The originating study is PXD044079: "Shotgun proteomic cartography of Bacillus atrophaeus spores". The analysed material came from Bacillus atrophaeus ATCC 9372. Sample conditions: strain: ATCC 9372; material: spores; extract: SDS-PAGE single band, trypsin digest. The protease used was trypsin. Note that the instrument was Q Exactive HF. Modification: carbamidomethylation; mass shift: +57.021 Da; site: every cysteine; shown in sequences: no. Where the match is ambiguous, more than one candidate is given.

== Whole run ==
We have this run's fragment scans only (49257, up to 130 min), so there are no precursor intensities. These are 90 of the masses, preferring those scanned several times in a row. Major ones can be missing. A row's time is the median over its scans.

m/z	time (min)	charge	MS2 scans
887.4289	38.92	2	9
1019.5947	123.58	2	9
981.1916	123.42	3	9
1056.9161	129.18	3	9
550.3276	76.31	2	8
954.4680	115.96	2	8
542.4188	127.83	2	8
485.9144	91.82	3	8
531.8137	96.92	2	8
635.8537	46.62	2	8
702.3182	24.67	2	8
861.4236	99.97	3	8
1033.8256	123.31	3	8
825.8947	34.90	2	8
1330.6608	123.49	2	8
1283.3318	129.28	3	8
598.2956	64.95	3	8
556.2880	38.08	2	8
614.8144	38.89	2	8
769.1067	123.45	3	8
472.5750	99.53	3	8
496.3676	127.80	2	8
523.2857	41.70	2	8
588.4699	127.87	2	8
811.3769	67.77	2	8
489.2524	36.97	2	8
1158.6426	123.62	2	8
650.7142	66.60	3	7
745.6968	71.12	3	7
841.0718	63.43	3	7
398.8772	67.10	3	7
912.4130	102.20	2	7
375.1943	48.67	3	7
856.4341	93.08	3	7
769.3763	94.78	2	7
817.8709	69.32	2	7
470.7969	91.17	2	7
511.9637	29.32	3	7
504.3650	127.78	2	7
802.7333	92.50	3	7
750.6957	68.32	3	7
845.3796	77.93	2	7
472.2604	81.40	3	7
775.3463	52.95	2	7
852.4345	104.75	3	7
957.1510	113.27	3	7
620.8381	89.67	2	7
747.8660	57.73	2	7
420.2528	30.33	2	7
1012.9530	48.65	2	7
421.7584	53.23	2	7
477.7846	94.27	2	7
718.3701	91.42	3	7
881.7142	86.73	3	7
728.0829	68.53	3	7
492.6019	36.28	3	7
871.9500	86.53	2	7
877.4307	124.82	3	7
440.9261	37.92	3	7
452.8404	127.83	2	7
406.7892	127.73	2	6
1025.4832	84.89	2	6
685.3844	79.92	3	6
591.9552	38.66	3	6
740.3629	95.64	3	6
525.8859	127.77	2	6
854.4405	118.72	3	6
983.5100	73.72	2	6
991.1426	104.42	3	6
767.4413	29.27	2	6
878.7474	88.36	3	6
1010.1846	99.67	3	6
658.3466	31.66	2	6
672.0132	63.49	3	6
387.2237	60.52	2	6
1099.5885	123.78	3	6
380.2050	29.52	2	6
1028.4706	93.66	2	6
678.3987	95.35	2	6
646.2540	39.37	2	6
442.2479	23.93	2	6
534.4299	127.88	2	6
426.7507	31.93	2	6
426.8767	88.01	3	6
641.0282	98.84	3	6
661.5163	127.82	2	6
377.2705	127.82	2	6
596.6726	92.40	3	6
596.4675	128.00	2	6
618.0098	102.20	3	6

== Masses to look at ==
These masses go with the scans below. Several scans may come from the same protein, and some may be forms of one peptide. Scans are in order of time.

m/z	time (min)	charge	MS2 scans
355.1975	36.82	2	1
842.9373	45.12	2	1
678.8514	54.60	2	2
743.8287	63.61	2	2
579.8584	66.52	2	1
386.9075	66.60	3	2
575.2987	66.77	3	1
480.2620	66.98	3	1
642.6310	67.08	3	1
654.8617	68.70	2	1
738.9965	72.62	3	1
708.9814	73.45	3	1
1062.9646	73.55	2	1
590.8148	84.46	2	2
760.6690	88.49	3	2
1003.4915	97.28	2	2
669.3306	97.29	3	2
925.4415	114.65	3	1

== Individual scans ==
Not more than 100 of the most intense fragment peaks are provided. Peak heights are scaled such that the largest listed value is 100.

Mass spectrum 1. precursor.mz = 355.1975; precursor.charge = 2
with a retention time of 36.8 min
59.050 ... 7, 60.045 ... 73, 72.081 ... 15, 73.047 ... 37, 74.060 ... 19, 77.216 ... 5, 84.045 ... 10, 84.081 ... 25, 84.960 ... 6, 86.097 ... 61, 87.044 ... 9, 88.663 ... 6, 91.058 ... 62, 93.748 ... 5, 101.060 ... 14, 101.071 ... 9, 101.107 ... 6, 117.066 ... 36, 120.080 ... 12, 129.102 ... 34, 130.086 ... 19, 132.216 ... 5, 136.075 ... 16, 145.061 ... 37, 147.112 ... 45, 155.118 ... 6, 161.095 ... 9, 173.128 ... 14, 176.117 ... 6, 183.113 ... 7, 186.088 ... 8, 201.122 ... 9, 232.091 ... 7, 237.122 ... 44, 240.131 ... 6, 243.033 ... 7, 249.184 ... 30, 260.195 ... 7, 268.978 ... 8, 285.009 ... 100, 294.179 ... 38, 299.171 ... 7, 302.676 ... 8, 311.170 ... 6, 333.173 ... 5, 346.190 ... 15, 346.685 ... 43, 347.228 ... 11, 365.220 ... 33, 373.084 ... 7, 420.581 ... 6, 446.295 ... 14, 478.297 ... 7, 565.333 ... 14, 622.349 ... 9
Explained peaks:
| m/z | ion |
|---|---|
| 147.112 | y1+ |
| 294.179 | y2+ |
| 365.220 | y3+ |
| 478.297 | y4+ |
| 565.333 | y5+ |
| 622.349 | y6+ |
| 145.061 | b2+ |
| 232.091 | b3+ |
| 129.102 | y1-H2O+ |
| 130.086 | y1-NH3+ |
| 302.676 | y6-H2O++ |
| 60.045 | a1+ |
| 117.066 | a2+ |
| 346.190 | p-H2O++ |
| 346.685 | p-NH3++ |
| 173.128 | int(SL-CO) |
| 183.113 | int(SL-H2O) |
| 201.122 | int(SL) |
| 84.081 | imm. K-NH3 |
| 86.097 | imm. L/I |
| 101.107 | imm. K |
| 120.080 | imm. F |
Suggested sequence: SGSLAFK (0.99)

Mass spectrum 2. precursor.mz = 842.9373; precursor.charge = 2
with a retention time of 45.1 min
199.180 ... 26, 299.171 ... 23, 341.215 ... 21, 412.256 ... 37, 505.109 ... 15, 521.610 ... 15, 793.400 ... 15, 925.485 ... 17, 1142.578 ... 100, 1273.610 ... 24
Explained peaks:
| m/z | ion |
|---|---|
| 1142.578 | y10+ |
| 1273.610 | y11+ |
| 341.215 | b3+ |
| 412.256 | b4+ |
| 199.180 | a2+ |
| 299.171 | int(LNA) |
Suggested sequence: ILNAMPDNQNVKAEK (0.60)

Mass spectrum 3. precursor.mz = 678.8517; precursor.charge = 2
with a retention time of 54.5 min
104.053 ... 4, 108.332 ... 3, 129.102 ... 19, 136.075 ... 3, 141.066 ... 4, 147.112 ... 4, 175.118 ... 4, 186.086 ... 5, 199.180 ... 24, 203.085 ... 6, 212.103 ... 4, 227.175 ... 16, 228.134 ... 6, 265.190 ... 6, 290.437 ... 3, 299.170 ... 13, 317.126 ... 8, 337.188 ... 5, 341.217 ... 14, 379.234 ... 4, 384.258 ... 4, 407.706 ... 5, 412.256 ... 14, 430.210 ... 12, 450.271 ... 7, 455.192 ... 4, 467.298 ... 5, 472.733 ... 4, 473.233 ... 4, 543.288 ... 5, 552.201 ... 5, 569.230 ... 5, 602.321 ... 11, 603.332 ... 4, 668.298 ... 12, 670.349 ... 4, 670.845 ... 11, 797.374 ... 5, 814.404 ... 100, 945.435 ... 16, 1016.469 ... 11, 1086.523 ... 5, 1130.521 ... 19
Explained peaks:
| m/z | ion |
|---|---|
| 147.112 | y1+ |
| 602.321 | y5+ |
| 814.404 | y7+ |
| 407.706 | y7++ |
| 945.435 | y8+ |
| 473.233 | y8++ |
| 1016.469 | y9+ |
| 1130.521 | y10+ |
| 227.175 | b2+ |
| 341.217 | b3+ |
| 412.256 | b4+ |
| 543.288 | b5+ |
| 129.102 | y1-H2O+ |
| 797.374 | y7-NH3+ |
| 199.180 | a2+ |
| 384.258 | a4+ |
| 670.349 | p-NH3++ |
| 186.086 | int(NA) |
| 203.085 | int(AM) |
| 228.134 | int(LN) |
| 299.170 | int(LNA) |
| 317.126 | int(NAM) |
| 430.210 | int(LNAM) |
| 569.230 | int(PDNQN) |
| 668.298 | int(PDNQNV) |
| 104.053 | imm. M |
Suggested sequence: ILNAMPDNQNVK (0.99)

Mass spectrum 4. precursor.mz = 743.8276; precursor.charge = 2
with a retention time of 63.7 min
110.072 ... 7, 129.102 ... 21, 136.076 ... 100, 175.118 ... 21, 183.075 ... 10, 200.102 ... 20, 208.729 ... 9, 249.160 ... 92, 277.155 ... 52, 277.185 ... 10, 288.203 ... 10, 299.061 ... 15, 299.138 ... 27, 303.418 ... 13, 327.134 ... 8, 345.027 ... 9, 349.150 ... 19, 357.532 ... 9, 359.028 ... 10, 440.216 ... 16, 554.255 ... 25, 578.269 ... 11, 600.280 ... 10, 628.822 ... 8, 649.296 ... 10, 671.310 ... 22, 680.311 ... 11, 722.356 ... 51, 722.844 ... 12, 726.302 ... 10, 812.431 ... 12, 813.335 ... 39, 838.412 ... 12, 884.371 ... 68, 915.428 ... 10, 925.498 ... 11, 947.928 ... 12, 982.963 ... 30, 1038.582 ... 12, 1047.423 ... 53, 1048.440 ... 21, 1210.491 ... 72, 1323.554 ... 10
Explained peaks:
| m/z | ion |
|---|---|
| 175.118 | y1+ |
| 554.255 | y4+ |
| 726.302 | y6+ |
| 813.335 | y7+ |
| 884.371 | y8+ |
| 1210.491 | y10+ |
| 277.155 | b2+ |
| 440.216 | b3+ |
| 249.160 | a2+ |
| 299.138 | int(YY-CO) |
| 327.134 | int(YY) |
| 136.076 | imm. Y |
Suggested sequence: YIYYASGDSYER (0.99)

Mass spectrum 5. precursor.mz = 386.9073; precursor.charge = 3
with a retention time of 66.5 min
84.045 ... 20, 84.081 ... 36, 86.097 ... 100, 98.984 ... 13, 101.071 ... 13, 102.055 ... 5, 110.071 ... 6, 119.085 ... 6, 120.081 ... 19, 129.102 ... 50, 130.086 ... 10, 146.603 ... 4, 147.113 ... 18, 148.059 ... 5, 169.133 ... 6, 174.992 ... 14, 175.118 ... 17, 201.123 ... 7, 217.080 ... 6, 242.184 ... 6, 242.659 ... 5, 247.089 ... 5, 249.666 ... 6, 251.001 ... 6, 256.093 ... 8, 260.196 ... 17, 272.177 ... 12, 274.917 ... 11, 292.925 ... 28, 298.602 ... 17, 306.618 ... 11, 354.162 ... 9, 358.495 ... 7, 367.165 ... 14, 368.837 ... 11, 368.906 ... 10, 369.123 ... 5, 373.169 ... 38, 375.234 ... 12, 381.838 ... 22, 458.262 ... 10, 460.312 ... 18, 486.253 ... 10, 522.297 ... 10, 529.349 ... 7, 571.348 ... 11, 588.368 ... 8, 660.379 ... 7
Explained peaks:
| m/z | ion |
|---|---|
| 147.113 | y1+ |
| 260.196 | y2+ |
| 460.312 | y4+ |
| 588.368 | y5+ |
| 242.184 | b2+ |
| 458.262 | b4+ |
| 571.348 | b5+ |
| 129.102 | y1-H2O+ |
| 130.086 | y1-NH3+ |
| 84.045 | imm. E-H2O |
| 84.081 | imm. K-NH3 |
| 86.097 | imm. L/I |
| 101.071 | imm. Q |
| 102.055 | imm. E |
Suggested sequence: IKSELQSLLK (0.99)

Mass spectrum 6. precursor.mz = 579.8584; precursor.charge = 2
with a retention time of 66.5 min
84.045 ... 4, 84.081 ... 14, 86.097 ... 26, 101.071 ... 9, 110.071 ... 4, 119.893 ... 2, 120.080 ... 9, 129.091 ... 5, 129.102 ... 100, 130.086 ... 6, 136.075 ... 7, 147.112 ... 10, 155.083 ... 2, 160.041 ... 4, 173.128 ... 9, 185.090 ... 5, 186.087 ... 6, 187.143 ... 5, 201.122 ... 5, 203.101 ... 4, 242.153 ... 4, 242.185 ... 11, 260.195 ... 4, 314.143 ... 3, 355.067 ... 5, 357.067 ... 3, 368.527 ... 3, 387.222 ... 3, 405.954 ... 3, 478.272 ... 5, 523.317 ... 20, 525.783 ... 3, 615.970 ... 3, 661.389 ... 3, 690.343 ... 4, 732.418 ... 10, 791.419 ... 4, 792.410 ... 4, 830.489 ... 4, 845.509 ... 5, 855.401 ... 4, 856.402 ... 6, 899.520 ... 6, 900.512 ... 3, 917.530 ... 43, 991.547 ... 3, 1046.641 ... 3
Same neutral mass as scan 5, at another charge and at about the same time. The peaks in common include scan 5's b2+, y1+ and y2+.
Explained peaks:
| m/z | ion |
|---|---|
| 147.112 | y1+ |
| 260.195 | y2+ |
| 830.489 | y7+ |
| 917.530 | y8+ |
| 523.317 | y9++ |
| 242.185 | b2+ |
| 899.520 | b8+ |
| 129.102 | y1-H2O+ |
| 130.086 | y1-NH3+ |
| 900.512 | y8-NH3+ |
| 84.045 | imm. E-H2O |
| 84.081 | imm. K-NH3 |
| 86.097 | imm. L/I |
| 101.071 | imm. Q |
Suggested sequence: IKSELQSLLK (0.99)

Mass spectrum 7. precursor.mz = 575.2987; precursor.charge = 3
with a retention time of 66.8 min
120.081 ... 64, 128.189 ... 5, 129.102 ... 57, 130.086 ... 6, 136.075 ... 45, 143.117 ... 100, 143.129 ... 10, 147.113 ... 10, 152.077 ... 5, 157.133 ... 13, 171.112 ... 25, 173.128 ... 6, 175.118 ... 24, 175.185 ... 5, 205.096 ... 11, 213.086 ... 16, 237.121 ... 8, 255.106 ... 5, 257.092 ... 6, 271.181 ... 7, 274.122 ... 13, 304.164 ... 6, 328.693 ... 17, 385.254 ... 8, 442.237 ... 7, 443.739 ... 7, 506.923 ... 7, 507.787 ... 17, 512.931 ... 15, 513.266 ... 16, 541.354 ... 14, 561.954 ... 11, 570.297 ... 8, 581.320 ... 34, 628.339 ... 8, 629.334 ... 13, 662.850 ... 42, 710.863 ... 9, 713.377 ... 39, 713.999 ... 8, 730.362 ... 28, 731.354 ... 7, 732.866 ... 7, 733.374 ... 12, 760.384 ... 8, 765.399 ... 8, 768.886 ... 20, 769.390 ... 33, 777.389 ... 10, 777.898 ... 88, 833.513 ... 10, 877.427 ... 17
Explained peaks:
| m/z | ion |
|---|---|
| 147.113 | y1+ |
| 507.787 | y9++ |
| 629.334 | y11++ |
| 710.863 | y12++ |
| 205.096 | b2+ |
| 304.164 | b3+ |
| 129.102 | y1-H2O+ |
| 130.086 | y1-NH3+ |
| 120.081 | imm. F |
| 136.075 | imm. Y |
Suggested sequence: FGVYNEFGAHKDVLK (0.90)

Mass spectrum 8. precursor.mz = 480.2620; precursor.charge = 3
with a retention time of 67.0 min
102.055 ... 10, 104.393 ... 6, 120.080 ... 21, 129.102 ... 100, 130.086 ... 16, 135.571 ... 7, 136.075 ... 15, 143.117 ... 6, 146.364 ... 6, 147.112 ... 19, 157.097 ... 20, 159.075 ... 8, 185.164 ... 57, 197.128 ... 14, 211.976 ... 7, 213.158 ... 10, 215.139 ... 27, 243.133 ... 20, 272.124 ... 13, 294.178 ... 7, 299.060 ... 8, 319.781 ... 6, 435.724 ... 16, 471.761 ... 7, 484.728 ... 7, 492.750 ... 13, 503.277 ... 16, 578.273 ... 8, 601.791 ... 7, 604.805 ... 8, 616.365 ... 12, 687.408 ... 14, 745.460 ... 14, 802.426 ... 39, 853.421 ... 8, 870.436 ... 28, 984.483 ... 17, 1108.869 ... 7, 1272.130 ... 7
Explained peaks:
| m/z | ion |
|---|---|
| 147.112 | y1+ |
| 294.178 | y2+ |
| 197.128 | y3++ |
| 870.436 | y7+ |
| 435.724 | y7++ |
| 984.483 | y8+ |
| 492.750 | y8++ |
| 213.158 | b2+ |
| 129.102 | y1-H2O+ |
| 130.086 | y1-NH3+ |
| 853.421 | y7-NH3+ |
| 604.805 | y10-H2O++ |
| 185.164 | a2+ |
| 102.055 | imm. E |
| 120.080 | imm. F |
Suggested sequence: VLEINPNHEVFK (0.99)
Probably mixed in: GVDALADAVK, 2+, precursor 479.76. Ions: b2+ 157.097, b3+ 272.124, y5+ 503.277, y6+ 616.365, y8+ 802.426

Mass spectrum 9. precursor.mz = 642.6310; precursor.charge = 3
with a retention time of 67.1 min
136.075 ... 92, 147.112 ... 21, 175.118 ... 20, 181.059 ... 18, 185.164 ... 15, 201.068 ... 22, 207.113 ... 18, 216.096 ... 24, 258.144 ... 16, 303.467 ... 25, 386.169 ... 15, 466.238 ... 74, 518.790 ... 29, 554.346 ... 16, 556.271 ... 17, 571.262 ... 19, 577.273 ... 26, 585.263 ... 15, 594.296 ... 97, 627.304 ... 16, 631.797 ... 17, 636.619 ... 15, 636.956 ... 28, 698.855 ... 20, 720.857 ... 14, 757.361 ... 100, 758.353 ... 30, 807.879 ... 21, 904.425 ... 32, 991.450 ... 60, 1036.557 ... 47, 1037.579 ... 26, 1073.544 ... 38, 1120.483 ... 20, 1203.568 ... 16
Explained peaks:
| m/z | ion |
|---|---|
| 175.118 | y1+ |
| 466.238 | y4+ |
| 594.296 | y5+ |
| 757.361 | y6+ |
| 904.425 | y7+ |
| 991.450 | y8+ |
| 585.263 | b9++ |
| 577.273 | y5-NH3+ |
| 636.619 | p-H2O+++ |
| 636.956 | p-NH3+++ |
| 216.096 | int(QS) |
| 258.144 | int(EK) |
| 136.075 | imm. Y |
Suggested sequence: NDREKYESFYQSFGR (0.90)

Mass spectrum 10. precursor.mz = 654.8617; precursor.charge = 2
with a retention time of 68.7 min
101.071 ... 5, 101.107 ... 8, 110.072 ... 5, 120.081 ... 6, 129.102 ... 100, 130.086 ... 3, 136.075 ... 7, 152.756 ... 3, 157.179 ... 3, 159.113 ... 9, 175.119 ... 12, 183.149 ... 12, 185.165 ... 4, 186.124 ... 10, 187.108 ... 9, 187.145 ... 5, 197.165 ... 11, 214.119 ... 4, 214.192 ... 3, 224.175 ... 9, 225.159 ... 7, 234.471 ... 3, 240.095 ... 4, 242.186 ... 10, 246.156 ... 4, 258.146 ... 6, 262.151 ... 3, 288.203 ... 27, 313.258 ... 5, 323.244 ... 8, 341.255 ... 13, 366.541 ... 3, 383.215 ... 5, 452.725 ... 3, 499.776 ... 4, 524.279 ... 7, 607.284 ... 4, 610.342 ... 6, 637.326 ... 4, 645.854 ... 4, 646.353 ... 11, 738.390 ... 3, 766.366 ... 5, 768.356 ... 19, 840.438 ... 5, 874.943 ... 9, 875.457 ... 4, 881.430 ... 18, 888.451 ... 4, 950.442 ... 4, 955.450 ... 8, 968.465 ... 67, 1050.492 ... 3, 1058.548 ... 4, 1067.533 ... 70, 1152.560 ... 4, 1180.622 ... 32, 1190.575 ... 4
Explained peaks:
| m/z | ion |
|---|---|
| 175.119 | y1+ |
| 262.151 | y2+ |
| 524.279 | y4+ |
| 768.356 | y6+ |
| 881.430 | y7+ |
| 968.465 | y8+ |
| 1067.533 | y9+ |
| 1180.622 | y10+ |
| 242.186 | b2+ |
| 341.255 | b3+ |
| 950.442 | y8-H2O+ |
| 1050.492 | y9-NH3+ |
| 224.175 | b2-H2O+ |
| 225.159 | b2-NH3+ |
| 323.244 | b3-H2O+ |
| 101.107 | a1+ |
| 214.192 | a2+ |
| 313.258 | a3+ |
| 645.854 | p-H2O++ |
| 646.353 | p-NH3++ |
| 159.113 | int(VS-CO) |
| 187.108 | int(VS) |
| 136.075 | imm. Y |
Suggested sequence: KLVSLDEYVSR (0.99)

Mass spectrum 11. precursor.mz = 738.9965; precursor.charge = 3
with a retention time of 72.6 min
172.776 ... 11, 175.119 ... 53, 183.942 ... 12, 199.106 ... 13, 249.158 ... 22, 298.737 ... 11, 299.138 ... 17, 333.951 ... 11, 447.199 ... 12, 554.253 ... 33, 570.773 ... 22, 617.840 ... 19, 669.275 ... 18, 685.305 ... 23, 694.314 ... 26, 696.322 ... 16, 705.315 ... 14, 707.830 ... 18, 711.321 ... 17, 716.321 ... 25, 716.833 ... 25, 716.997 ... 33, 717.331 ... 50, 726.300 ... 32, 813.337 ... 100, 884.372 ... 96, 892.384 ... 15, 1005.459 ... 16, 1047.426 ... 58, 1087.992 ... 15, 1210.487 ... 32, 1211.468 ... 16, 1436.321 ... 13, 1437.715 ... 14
Against scan 4, this peptide measures about 728.33 Da heavier. Recurring here: scan 4's y1+, y4+, y6+, y7+, y8+ and y10+.
Explained peaks:
| m/z | ion |
|---|---|
| 175.119 | y1+ |
| 554.253 | y4+ |
| 669.275 | y5+ |
| 726.300 | y6+ |
| 813.337 | y7+ |
| 884.372 | y8+ |
| 1047.426 | y9+ |
| 1210.487 | y10+ |
| 892.384 | b7+ |
| 1005.459 | b8+ |
| 711.321 | b6-H2O+ |
Suggested sequence: MPEDQKYIYYASGDSYER (0.99)

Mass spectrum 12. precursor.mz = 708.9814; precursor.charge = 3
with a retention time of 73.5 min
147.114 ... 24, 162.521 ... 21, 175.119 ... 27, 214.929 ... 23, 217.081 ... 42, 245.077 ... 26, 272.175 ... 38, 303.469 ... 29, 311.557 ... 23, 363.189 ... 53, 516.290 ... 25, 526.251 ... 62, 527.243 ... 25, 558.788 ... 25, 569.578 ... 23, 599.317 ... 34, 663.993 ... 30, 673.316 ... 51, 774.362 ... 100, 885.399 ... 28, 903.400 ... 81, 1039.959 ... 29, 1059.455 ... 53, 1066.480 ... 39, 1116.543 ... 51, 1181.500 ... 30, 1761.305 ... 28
Explained peaks:
| m/z | ion |
|---|---|
| 147.114 | y1+ |
| 363.189 | y3+ |
| 526.251 | y4+ |
| 673.316 | y5+ |
| 774.362 | y6+ |
| 903.400 | y7+ |
| 1066.480 | y8+ |
| 1181.500 | y9+ |
| 599.317 | b5+ |
| 1059.455 | b9+ |
| 885.399 | y7-H2O+ |
| 217.081 | int(TD) |
| 245.077 | int(DE) |
Suggested sequence: NKNELTDEDYETFYSEK (0.99)

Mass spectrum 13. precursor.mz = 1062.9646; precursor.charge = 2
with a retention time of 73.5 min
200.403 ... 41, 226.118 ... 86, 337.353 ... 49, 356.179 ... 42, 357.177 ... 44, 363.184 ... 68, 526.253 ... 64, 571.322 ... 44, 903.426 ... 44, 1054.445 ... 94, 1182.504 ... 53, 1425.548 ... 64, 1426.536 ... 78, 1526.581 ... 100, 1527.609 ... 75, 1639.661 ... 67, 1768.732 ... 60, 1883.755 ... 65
Explained peaks:
| m/z | ion |
|---|---|
| 363.184 | y3+ |
| 526.253 | y4+ |
| 903.426 | y7+ |
| 1425.548 | y11+ |
| 1526.581 | y12+ |
| 1639.661 | y13+ |
| 1768.732 | y14+ |
| 226.118 | b2-NH3+ |
| 1054.445 | p-NH3++ |
| 357.177 | int(NEL) |
Suggested sequence: NKNELTDEDYETFYSEK (0.90)

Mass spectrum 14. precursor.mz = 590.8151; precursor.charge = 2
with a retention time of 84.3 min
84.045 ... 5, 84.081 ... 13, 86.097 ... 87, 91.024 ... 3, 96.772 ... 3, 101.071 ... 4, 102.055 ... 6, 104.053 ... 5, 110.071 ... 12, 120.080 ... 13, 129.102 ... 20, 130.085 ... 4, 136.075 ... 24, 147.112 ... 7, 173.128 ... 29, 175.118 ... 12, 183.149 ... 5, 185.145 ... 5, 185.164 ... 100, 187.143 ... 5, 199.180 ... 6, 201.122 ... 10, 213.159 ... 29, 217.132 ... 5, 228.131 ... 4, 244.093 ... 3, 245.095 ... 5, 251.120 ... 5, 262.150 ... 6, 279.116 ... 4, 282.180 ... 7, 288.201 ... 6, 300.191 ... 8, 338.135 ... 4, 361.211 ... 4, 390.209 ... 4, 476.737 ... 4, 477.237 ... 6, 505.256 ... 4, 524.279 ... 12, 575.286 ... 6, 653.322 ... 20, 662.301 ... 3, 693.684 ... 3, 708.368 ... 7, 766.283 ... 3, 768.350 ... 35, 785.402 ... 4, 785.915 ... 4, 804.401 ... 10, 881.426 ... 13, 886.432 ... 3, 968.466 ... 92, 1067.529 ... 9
Relative to scan 10, the neutral mass is about 128.09 Da lighter. Shared peaks include that scan's y1+, y2+, y4+, y6+, y7+, y8+ and y9+. Shifted by that mass: that scan's b3+ to 213.159 (b2+ here).
Explained peaks:
| m/z | ion |
|---|---|
| 175.118 | y1+ |
| 262.150 | y2+ |
| 524.279 | y4+ |
| 653.322 | y5+ |
| 768.350 | y6+ |
| 881.426 | y7+ |
| 968.466 | y8+ |
| 1067.529 | y9+ |
| 213.159 | b2+ |
| 300.191 | b3+ |
| 282.180 | b3-H2O+ |
| 185.164 | a2+ |
| 173.128 | int(SL-CO) |
| 201.122 | int(SL) |
| 84.045 | imm. E-H2O |
| 86.097 | imm. L/I |
| 102.055 | imm. E |
| 136.075 | imm. Y |
Suggested sequence: LVSLDEYVSR (0.99)

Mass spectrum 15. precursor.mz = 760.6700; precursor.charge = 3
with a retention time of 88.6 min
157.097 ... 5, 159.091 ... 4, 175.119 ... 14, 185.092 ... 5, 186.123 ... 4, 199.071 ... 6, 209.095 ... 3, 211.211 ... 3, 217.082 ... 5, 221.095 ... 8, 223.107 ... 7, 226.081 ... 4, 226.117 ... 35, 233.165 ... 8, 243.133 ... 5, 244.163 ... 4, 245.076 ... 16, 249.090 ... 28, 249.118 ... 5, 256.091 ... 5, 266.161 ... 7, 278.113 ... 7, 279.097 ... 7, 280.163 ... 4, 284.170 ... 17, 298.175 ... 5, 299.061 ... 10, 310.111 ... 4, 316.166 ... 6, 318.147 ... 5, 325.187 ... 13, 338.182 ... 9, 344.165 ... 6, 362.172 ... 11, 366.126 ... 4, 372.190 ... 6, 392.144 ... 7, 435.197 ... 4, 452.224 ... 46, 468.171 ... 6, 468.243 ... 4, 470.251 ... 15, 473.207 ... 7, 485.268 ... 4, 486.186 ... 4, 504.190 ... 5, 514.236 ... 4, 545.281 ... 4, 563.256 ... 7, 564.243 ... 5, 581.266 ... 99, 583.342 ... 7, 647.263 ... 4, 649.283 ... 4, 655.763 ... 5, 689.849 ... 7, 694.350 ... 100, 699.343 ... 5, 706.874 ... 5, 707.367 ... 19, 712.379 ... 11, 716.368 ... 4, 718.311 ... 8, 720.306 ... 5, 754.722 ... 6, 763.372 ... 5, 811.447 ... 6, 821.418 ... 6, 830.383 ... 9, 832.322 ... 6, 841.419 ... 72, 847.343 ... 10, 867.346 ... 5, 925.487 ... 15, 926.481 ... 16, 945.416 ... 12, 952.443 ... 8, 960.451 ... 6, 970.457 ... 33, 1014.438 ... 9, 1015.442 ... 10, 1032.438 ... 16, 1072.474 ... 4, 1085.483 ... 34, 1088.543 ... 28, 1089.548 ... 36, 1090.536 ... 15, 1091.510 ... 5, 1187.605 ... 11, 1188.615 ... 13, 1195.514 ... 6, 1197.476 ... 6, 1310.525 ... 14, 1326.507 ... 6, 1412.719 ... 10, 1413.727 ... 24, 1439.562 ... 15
Explained peaks:
| m/z | ion |
|---|---|
| 175.119 | y1+ |
| 338.182 | y2+ |
| 452.224 | y3+ |
| 581.266 | y4+ |
| 694.350 | y5+ |
| 841.419 | y6+ |
| 970.457 | y7+ |
| 1085.483 | y8+ |
| 485.268 | b4+ |
| 830.383 | b7+ |
| 945.416 | b8+ |
| 473.207 | b8++ |
| 1032.438 | b9+ |
| 1195.514 | b10+ |
| 1310.525 | b11+ |
| 655.763 | b11++ |
| 1439.562 | b12+ |
| 720.306 | b12++ |
| 435.197 | y3-NH3+ |
| 563.256 | y4-H2O+ |
| 564.243 | y4-NH3+ |
| 952.443 | y7-H2O+ |
| 468.243 | b4-NH3+ |
| 1014.438 | b9-H2O+ |
| 1015.442 | b9-NH3+ |
| 647.263 | b11-NH3++ |
| 217.082 | int(ED-CO) |
| 243.133 | int(LE) |
| 245.076 | int(ED) |
| 278.113 | int(NY) |
| 279.097 | int(YD) |
| 366.126 | int(DSY) |
| 392.144 | int(DEF) |
Suggested sequence: IKENTEDDSYDEFLENYR (0.98)
Probably mixed in: M(+15.99)TIETGSEPQVYNVEIWHK, 3+, precursor 759.70. Ions: b2+ 249.090, y2+ 284.170, b3+ 362.172, y3+ 470.251, b6+ 649.283, y5+ 712.379, y6+ 811.447, y7+ 925.487, y8+ 1088.543, y11+ 1412.719

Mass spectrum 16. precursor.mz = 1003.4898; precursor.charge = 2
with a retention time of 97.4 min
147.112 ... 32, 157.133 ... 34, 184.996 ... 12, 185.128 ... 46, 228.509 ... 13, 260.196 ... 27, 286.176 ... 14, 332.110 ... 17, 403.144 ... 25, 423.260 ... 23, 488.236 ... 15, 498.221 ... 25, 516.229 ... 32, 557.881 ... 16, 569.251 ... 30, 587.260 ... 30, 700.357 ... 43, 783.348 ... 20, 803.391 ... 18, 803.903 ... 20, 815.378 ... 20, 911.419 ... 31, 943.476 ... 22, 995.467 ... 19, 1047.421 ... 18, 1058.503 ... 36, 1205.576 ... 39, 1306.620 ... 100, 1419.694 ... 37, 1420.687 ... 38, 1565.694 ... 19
Explained peaks:
| m/z | ion |
|---|---|
| 147.112 | y1+ |
| 260.196 | y2+ |
| 423.260 | y3+ |
| 815.378 | y6+ |
| 943.476 | y7+ |
| 1058.503 | y8+ |
| 1205.576 | y9+ |
| 1419.694 | y11+ |
| 803.391 | y13++ |
| 911.419 | y15++ |
| 185.128 | b2+ |
| 286.176 | b3+ |
| 516.229 | b5+ |
| 587.260 | b6+ |
| 700.357 | b7+ |
| 1306.620 | b12+ |
| 1420.687 | b13+ |
| 498.221 | b5-H2O+ |
| 569.251 | b6-H2O+ |
| 1565.694 | b14-H2O+ |
| 783.348 | b14-H2O++ |
| 157.133 | a2+ |
| 488.236 | a5+ |
| 332.110 | int(TDD) |
| 403.144 | int(TDDA) |
Suggested sequence: ALTDDALTFDKDNYYIK (0.99)

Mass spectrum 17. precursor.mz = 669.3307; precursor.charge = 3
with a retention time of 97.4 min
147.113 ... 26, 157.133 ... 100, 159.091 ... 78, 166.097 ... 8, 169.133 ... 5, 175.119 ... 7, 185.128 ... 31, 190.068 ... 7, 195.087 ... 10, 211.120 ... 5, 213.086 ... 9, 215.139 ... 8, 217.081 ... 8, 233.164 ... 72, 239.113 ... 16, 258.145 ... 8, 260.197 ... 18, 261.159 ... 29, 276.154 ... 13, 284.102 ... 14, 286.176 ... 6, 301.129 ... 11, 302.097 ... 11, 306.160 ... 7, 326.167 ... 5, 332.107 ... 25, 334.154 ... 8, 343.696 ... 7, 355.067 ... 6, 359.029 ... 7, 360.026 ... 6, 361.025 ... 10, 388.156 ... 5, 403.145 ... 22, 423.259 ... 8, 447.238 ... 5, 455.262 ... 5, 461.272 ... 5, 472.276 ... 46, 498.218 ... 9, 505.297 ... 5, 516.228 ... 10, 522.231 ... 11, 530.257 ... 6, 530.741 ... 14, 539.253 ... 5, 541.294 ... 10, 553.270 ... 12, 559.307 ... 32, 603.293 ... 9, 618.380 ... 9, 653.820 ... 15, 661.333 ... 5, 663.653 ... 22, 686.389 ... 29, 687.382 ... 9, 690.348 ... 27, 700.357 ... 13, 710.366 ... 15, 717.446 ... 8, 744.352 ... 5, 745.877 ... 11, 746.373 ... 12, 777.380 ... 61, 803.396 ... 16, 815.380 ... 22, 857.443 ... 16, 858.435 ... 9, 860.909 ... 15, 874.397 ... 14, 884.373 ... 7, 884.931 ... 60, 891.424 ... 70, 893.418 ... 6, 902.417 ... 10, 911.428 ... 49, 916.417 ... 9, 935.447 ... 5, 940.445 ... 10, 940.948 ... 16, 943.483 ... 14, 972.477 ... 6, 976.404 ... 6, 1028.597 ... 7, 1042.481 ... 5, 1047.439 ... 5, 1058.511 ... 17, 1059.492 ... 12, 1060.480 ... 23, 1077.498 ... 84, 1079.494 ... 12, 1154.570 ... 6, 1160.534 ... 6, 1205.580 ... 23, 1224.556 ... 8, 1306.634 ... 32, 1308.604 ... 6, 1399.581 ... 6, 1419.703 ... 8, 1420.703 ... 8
The same neutral mass as scan 16, in a different charge state and at about the same time. The peaks in common include that scan's y3+, y6+, y7+, y8+, y9+, y11+, y13++ and y15++.
Explained peaks:
| m/z | ion |
|---|---|
| 147.113 | y1+ |
| 260.197 | y2+ |
| 423.259 | y3+ |
| 815.380 | y6+ |
| 943.483 | y7+ |
| 1058.511 | y8+ |
| 1205.580 | y9+ |
| 603.293 | y9++ |
| 1419.703 | y11+ |
| 710.366 | y11++ |
| 745.877 | y12++ |
| 803.396 | y13++ |
| 860.909 | y14++ |
| 911.428 | y15++ |
| 185.128 | b2+ |
| 286.176 | b3+ |
| 516.228 | b5+ |
| 700.357 | b7+ |
| 653.820 | b12++ |
| 902.417 | y15-H2O++ |
| 498.218 | b5-H2O+ |
| 157.133 | a2+ |
| 663.653 | p-NH3+++ |
| 302.097 | int(DDA) |
| 332.107 | int(TDD) |
| 403.145 | int(TDDA) |
| 746.373 | y12++ isotope |
| 1420.703 | y11+ isotope |
Suggested sequence: ALTDDALTFDKDNYYIK (0.99)
Probably mixed in: LFWNSMSPVEK, 2+, precursor 669.33. Ions: b2+ 261.159, y2+ 276.154, b3+ 447.238, y4+ 472.276, y5+ 559.307, y6+ 690.348, y7+ 777.380, y8+ 891.424, y9+ 1077.498

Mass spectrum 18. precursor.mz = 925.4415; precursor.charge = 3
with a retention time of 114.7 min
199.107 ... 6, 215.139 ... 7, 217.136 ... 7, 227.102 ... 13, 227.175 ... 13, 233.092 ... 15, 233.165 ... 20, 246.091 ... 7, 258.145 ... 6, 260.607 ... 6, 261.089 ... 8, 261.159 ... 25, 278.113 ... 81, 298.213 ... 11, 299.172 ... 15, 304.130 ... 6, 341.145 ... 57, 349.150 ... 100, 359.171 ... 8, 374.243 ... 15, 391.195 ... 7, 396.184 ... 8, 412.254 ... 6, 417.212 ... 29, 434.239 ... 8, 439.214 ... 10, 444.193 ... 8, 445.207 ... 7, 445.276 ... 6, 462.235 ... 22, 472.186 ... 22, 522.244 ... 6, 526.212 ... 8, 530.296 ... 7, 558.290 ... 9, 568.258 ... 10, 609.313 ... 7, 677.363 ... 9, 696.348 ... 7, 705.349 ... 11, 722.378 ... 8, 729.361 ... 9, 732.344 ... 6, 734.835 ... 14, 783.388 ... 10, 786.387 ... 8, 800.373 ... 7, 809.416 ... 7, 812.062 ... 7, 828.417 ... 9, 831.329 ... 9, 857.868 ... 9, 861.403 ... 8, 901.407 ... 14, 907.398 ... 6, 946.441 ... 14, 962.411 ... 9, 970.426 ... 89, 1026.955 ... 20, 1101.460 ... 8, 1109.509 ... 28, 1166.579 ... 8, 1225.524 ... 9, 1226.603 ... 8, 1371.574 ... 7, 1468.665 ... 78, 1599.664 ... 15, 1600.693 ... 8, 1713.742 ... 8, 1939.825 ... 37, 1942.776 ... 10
Explained peaks:
| m/z | ion |
|---|---|
| 439.214 | y3+ |
| 568.258 | y4+ |
| 696.348 | y5+ |
| 783.388 | y6+ |
| 946.441 | y7+ |
| 1109.509 | y8+ |
| 1468.665 | y11+ |
| 734.835 | y11++ |
| 1713.742 | y13+ |
| 1939.825 | y15+ |
| 970.426 | y15++ |
| 1026.955 | y16++ |
| 278.113 | b2+ |
| 349.150 | b3+ |
| 462.235 | b4+ |
| 722.378 | b6+ |
| 258.145 | y2-H2O+ |
| 261.089 | b2-NH3+ |
| 445.207 | b4-NH3+ |
| 558.290 | b5-NH3+ |
| 705.349 | b6-NH3+ |
| 434.239 | a4+ |
| 199.107 | int(PE-CO) |
| 227.102 | int(PE) |
| 227.175 | int(IL) |
| 233.165 | int(LF-CO) |
| 246.091 | int(NM) |
| 261.159 | int(LF) |
| 298.213 | int(AIL) |
| 299.172 | int(NAI) |
| 341.145 | int(PEN) |
| 374.243 | int(ILF) |
| 412.254 | int(NAIL) |
| 445.276 | int(AILF) |
| 472.186 | int(PENM) |
Suggested sequence: YNAILFIPENMPFDYYSKEYEK (0.99)

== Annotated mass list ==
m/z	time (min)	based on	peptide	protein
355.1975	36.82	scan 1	SGSLAFK	htpG
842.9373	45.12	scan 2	ILNAMPDNQNVKAEK (uncertain)	htpG, if the peptide is right
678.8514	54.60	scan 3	ILNAMPDNQNVK	htpG
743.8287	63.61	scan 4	YIYYASGDSYER	htpG
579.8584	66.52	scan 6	IKSELQSLLK	htpG
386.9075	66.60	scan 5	IKSELQSLLK	htpG
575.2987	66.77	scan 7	FGVYNEFGAHKDVLK	htpG
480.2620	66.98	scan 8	VLEINPNHEVFK	htpG
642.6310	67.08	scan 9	NDREKYESFYQSFGR	htpG
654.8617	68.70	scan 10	KLVSLDEYVSR	htpG
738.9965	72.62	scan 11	MPEDQKYIYYASGDSYER	htpG
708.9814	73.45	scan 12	NKNELTDEDYETFYSEK	htpG
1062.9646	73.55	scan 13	NKNELTDEDYETFYSEK	htpG
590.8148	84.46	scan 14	LVSLDEYVSR	htpG
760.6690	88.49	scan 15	IKENTEDDSYDEFLENYR	htpG
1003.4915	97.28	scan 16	ALTDDALTFDKDNYYIK	htpG
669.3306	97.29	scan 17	ALTDDALTFDKDNYYIK	htpG
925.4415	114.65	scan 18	YNAILFIPENMPFDYYSKEYEK	htpG

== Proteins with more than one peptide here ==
- Scans 1, 3, 4, 5, 6, 7, 8, 9, 10, 11, 12, 13, 14, 15, 16, 17 and 18: 14 peptides of Chaperone protein HtpG (htpG, A0ABN3ZK14). These scans cover residues 47-63, 97-103, 173-190, 242-258, 279-300, 361-385, 389-403, 415-443, 553-564 and 568-579 of its 626 residues. Scan 2 may belong here too.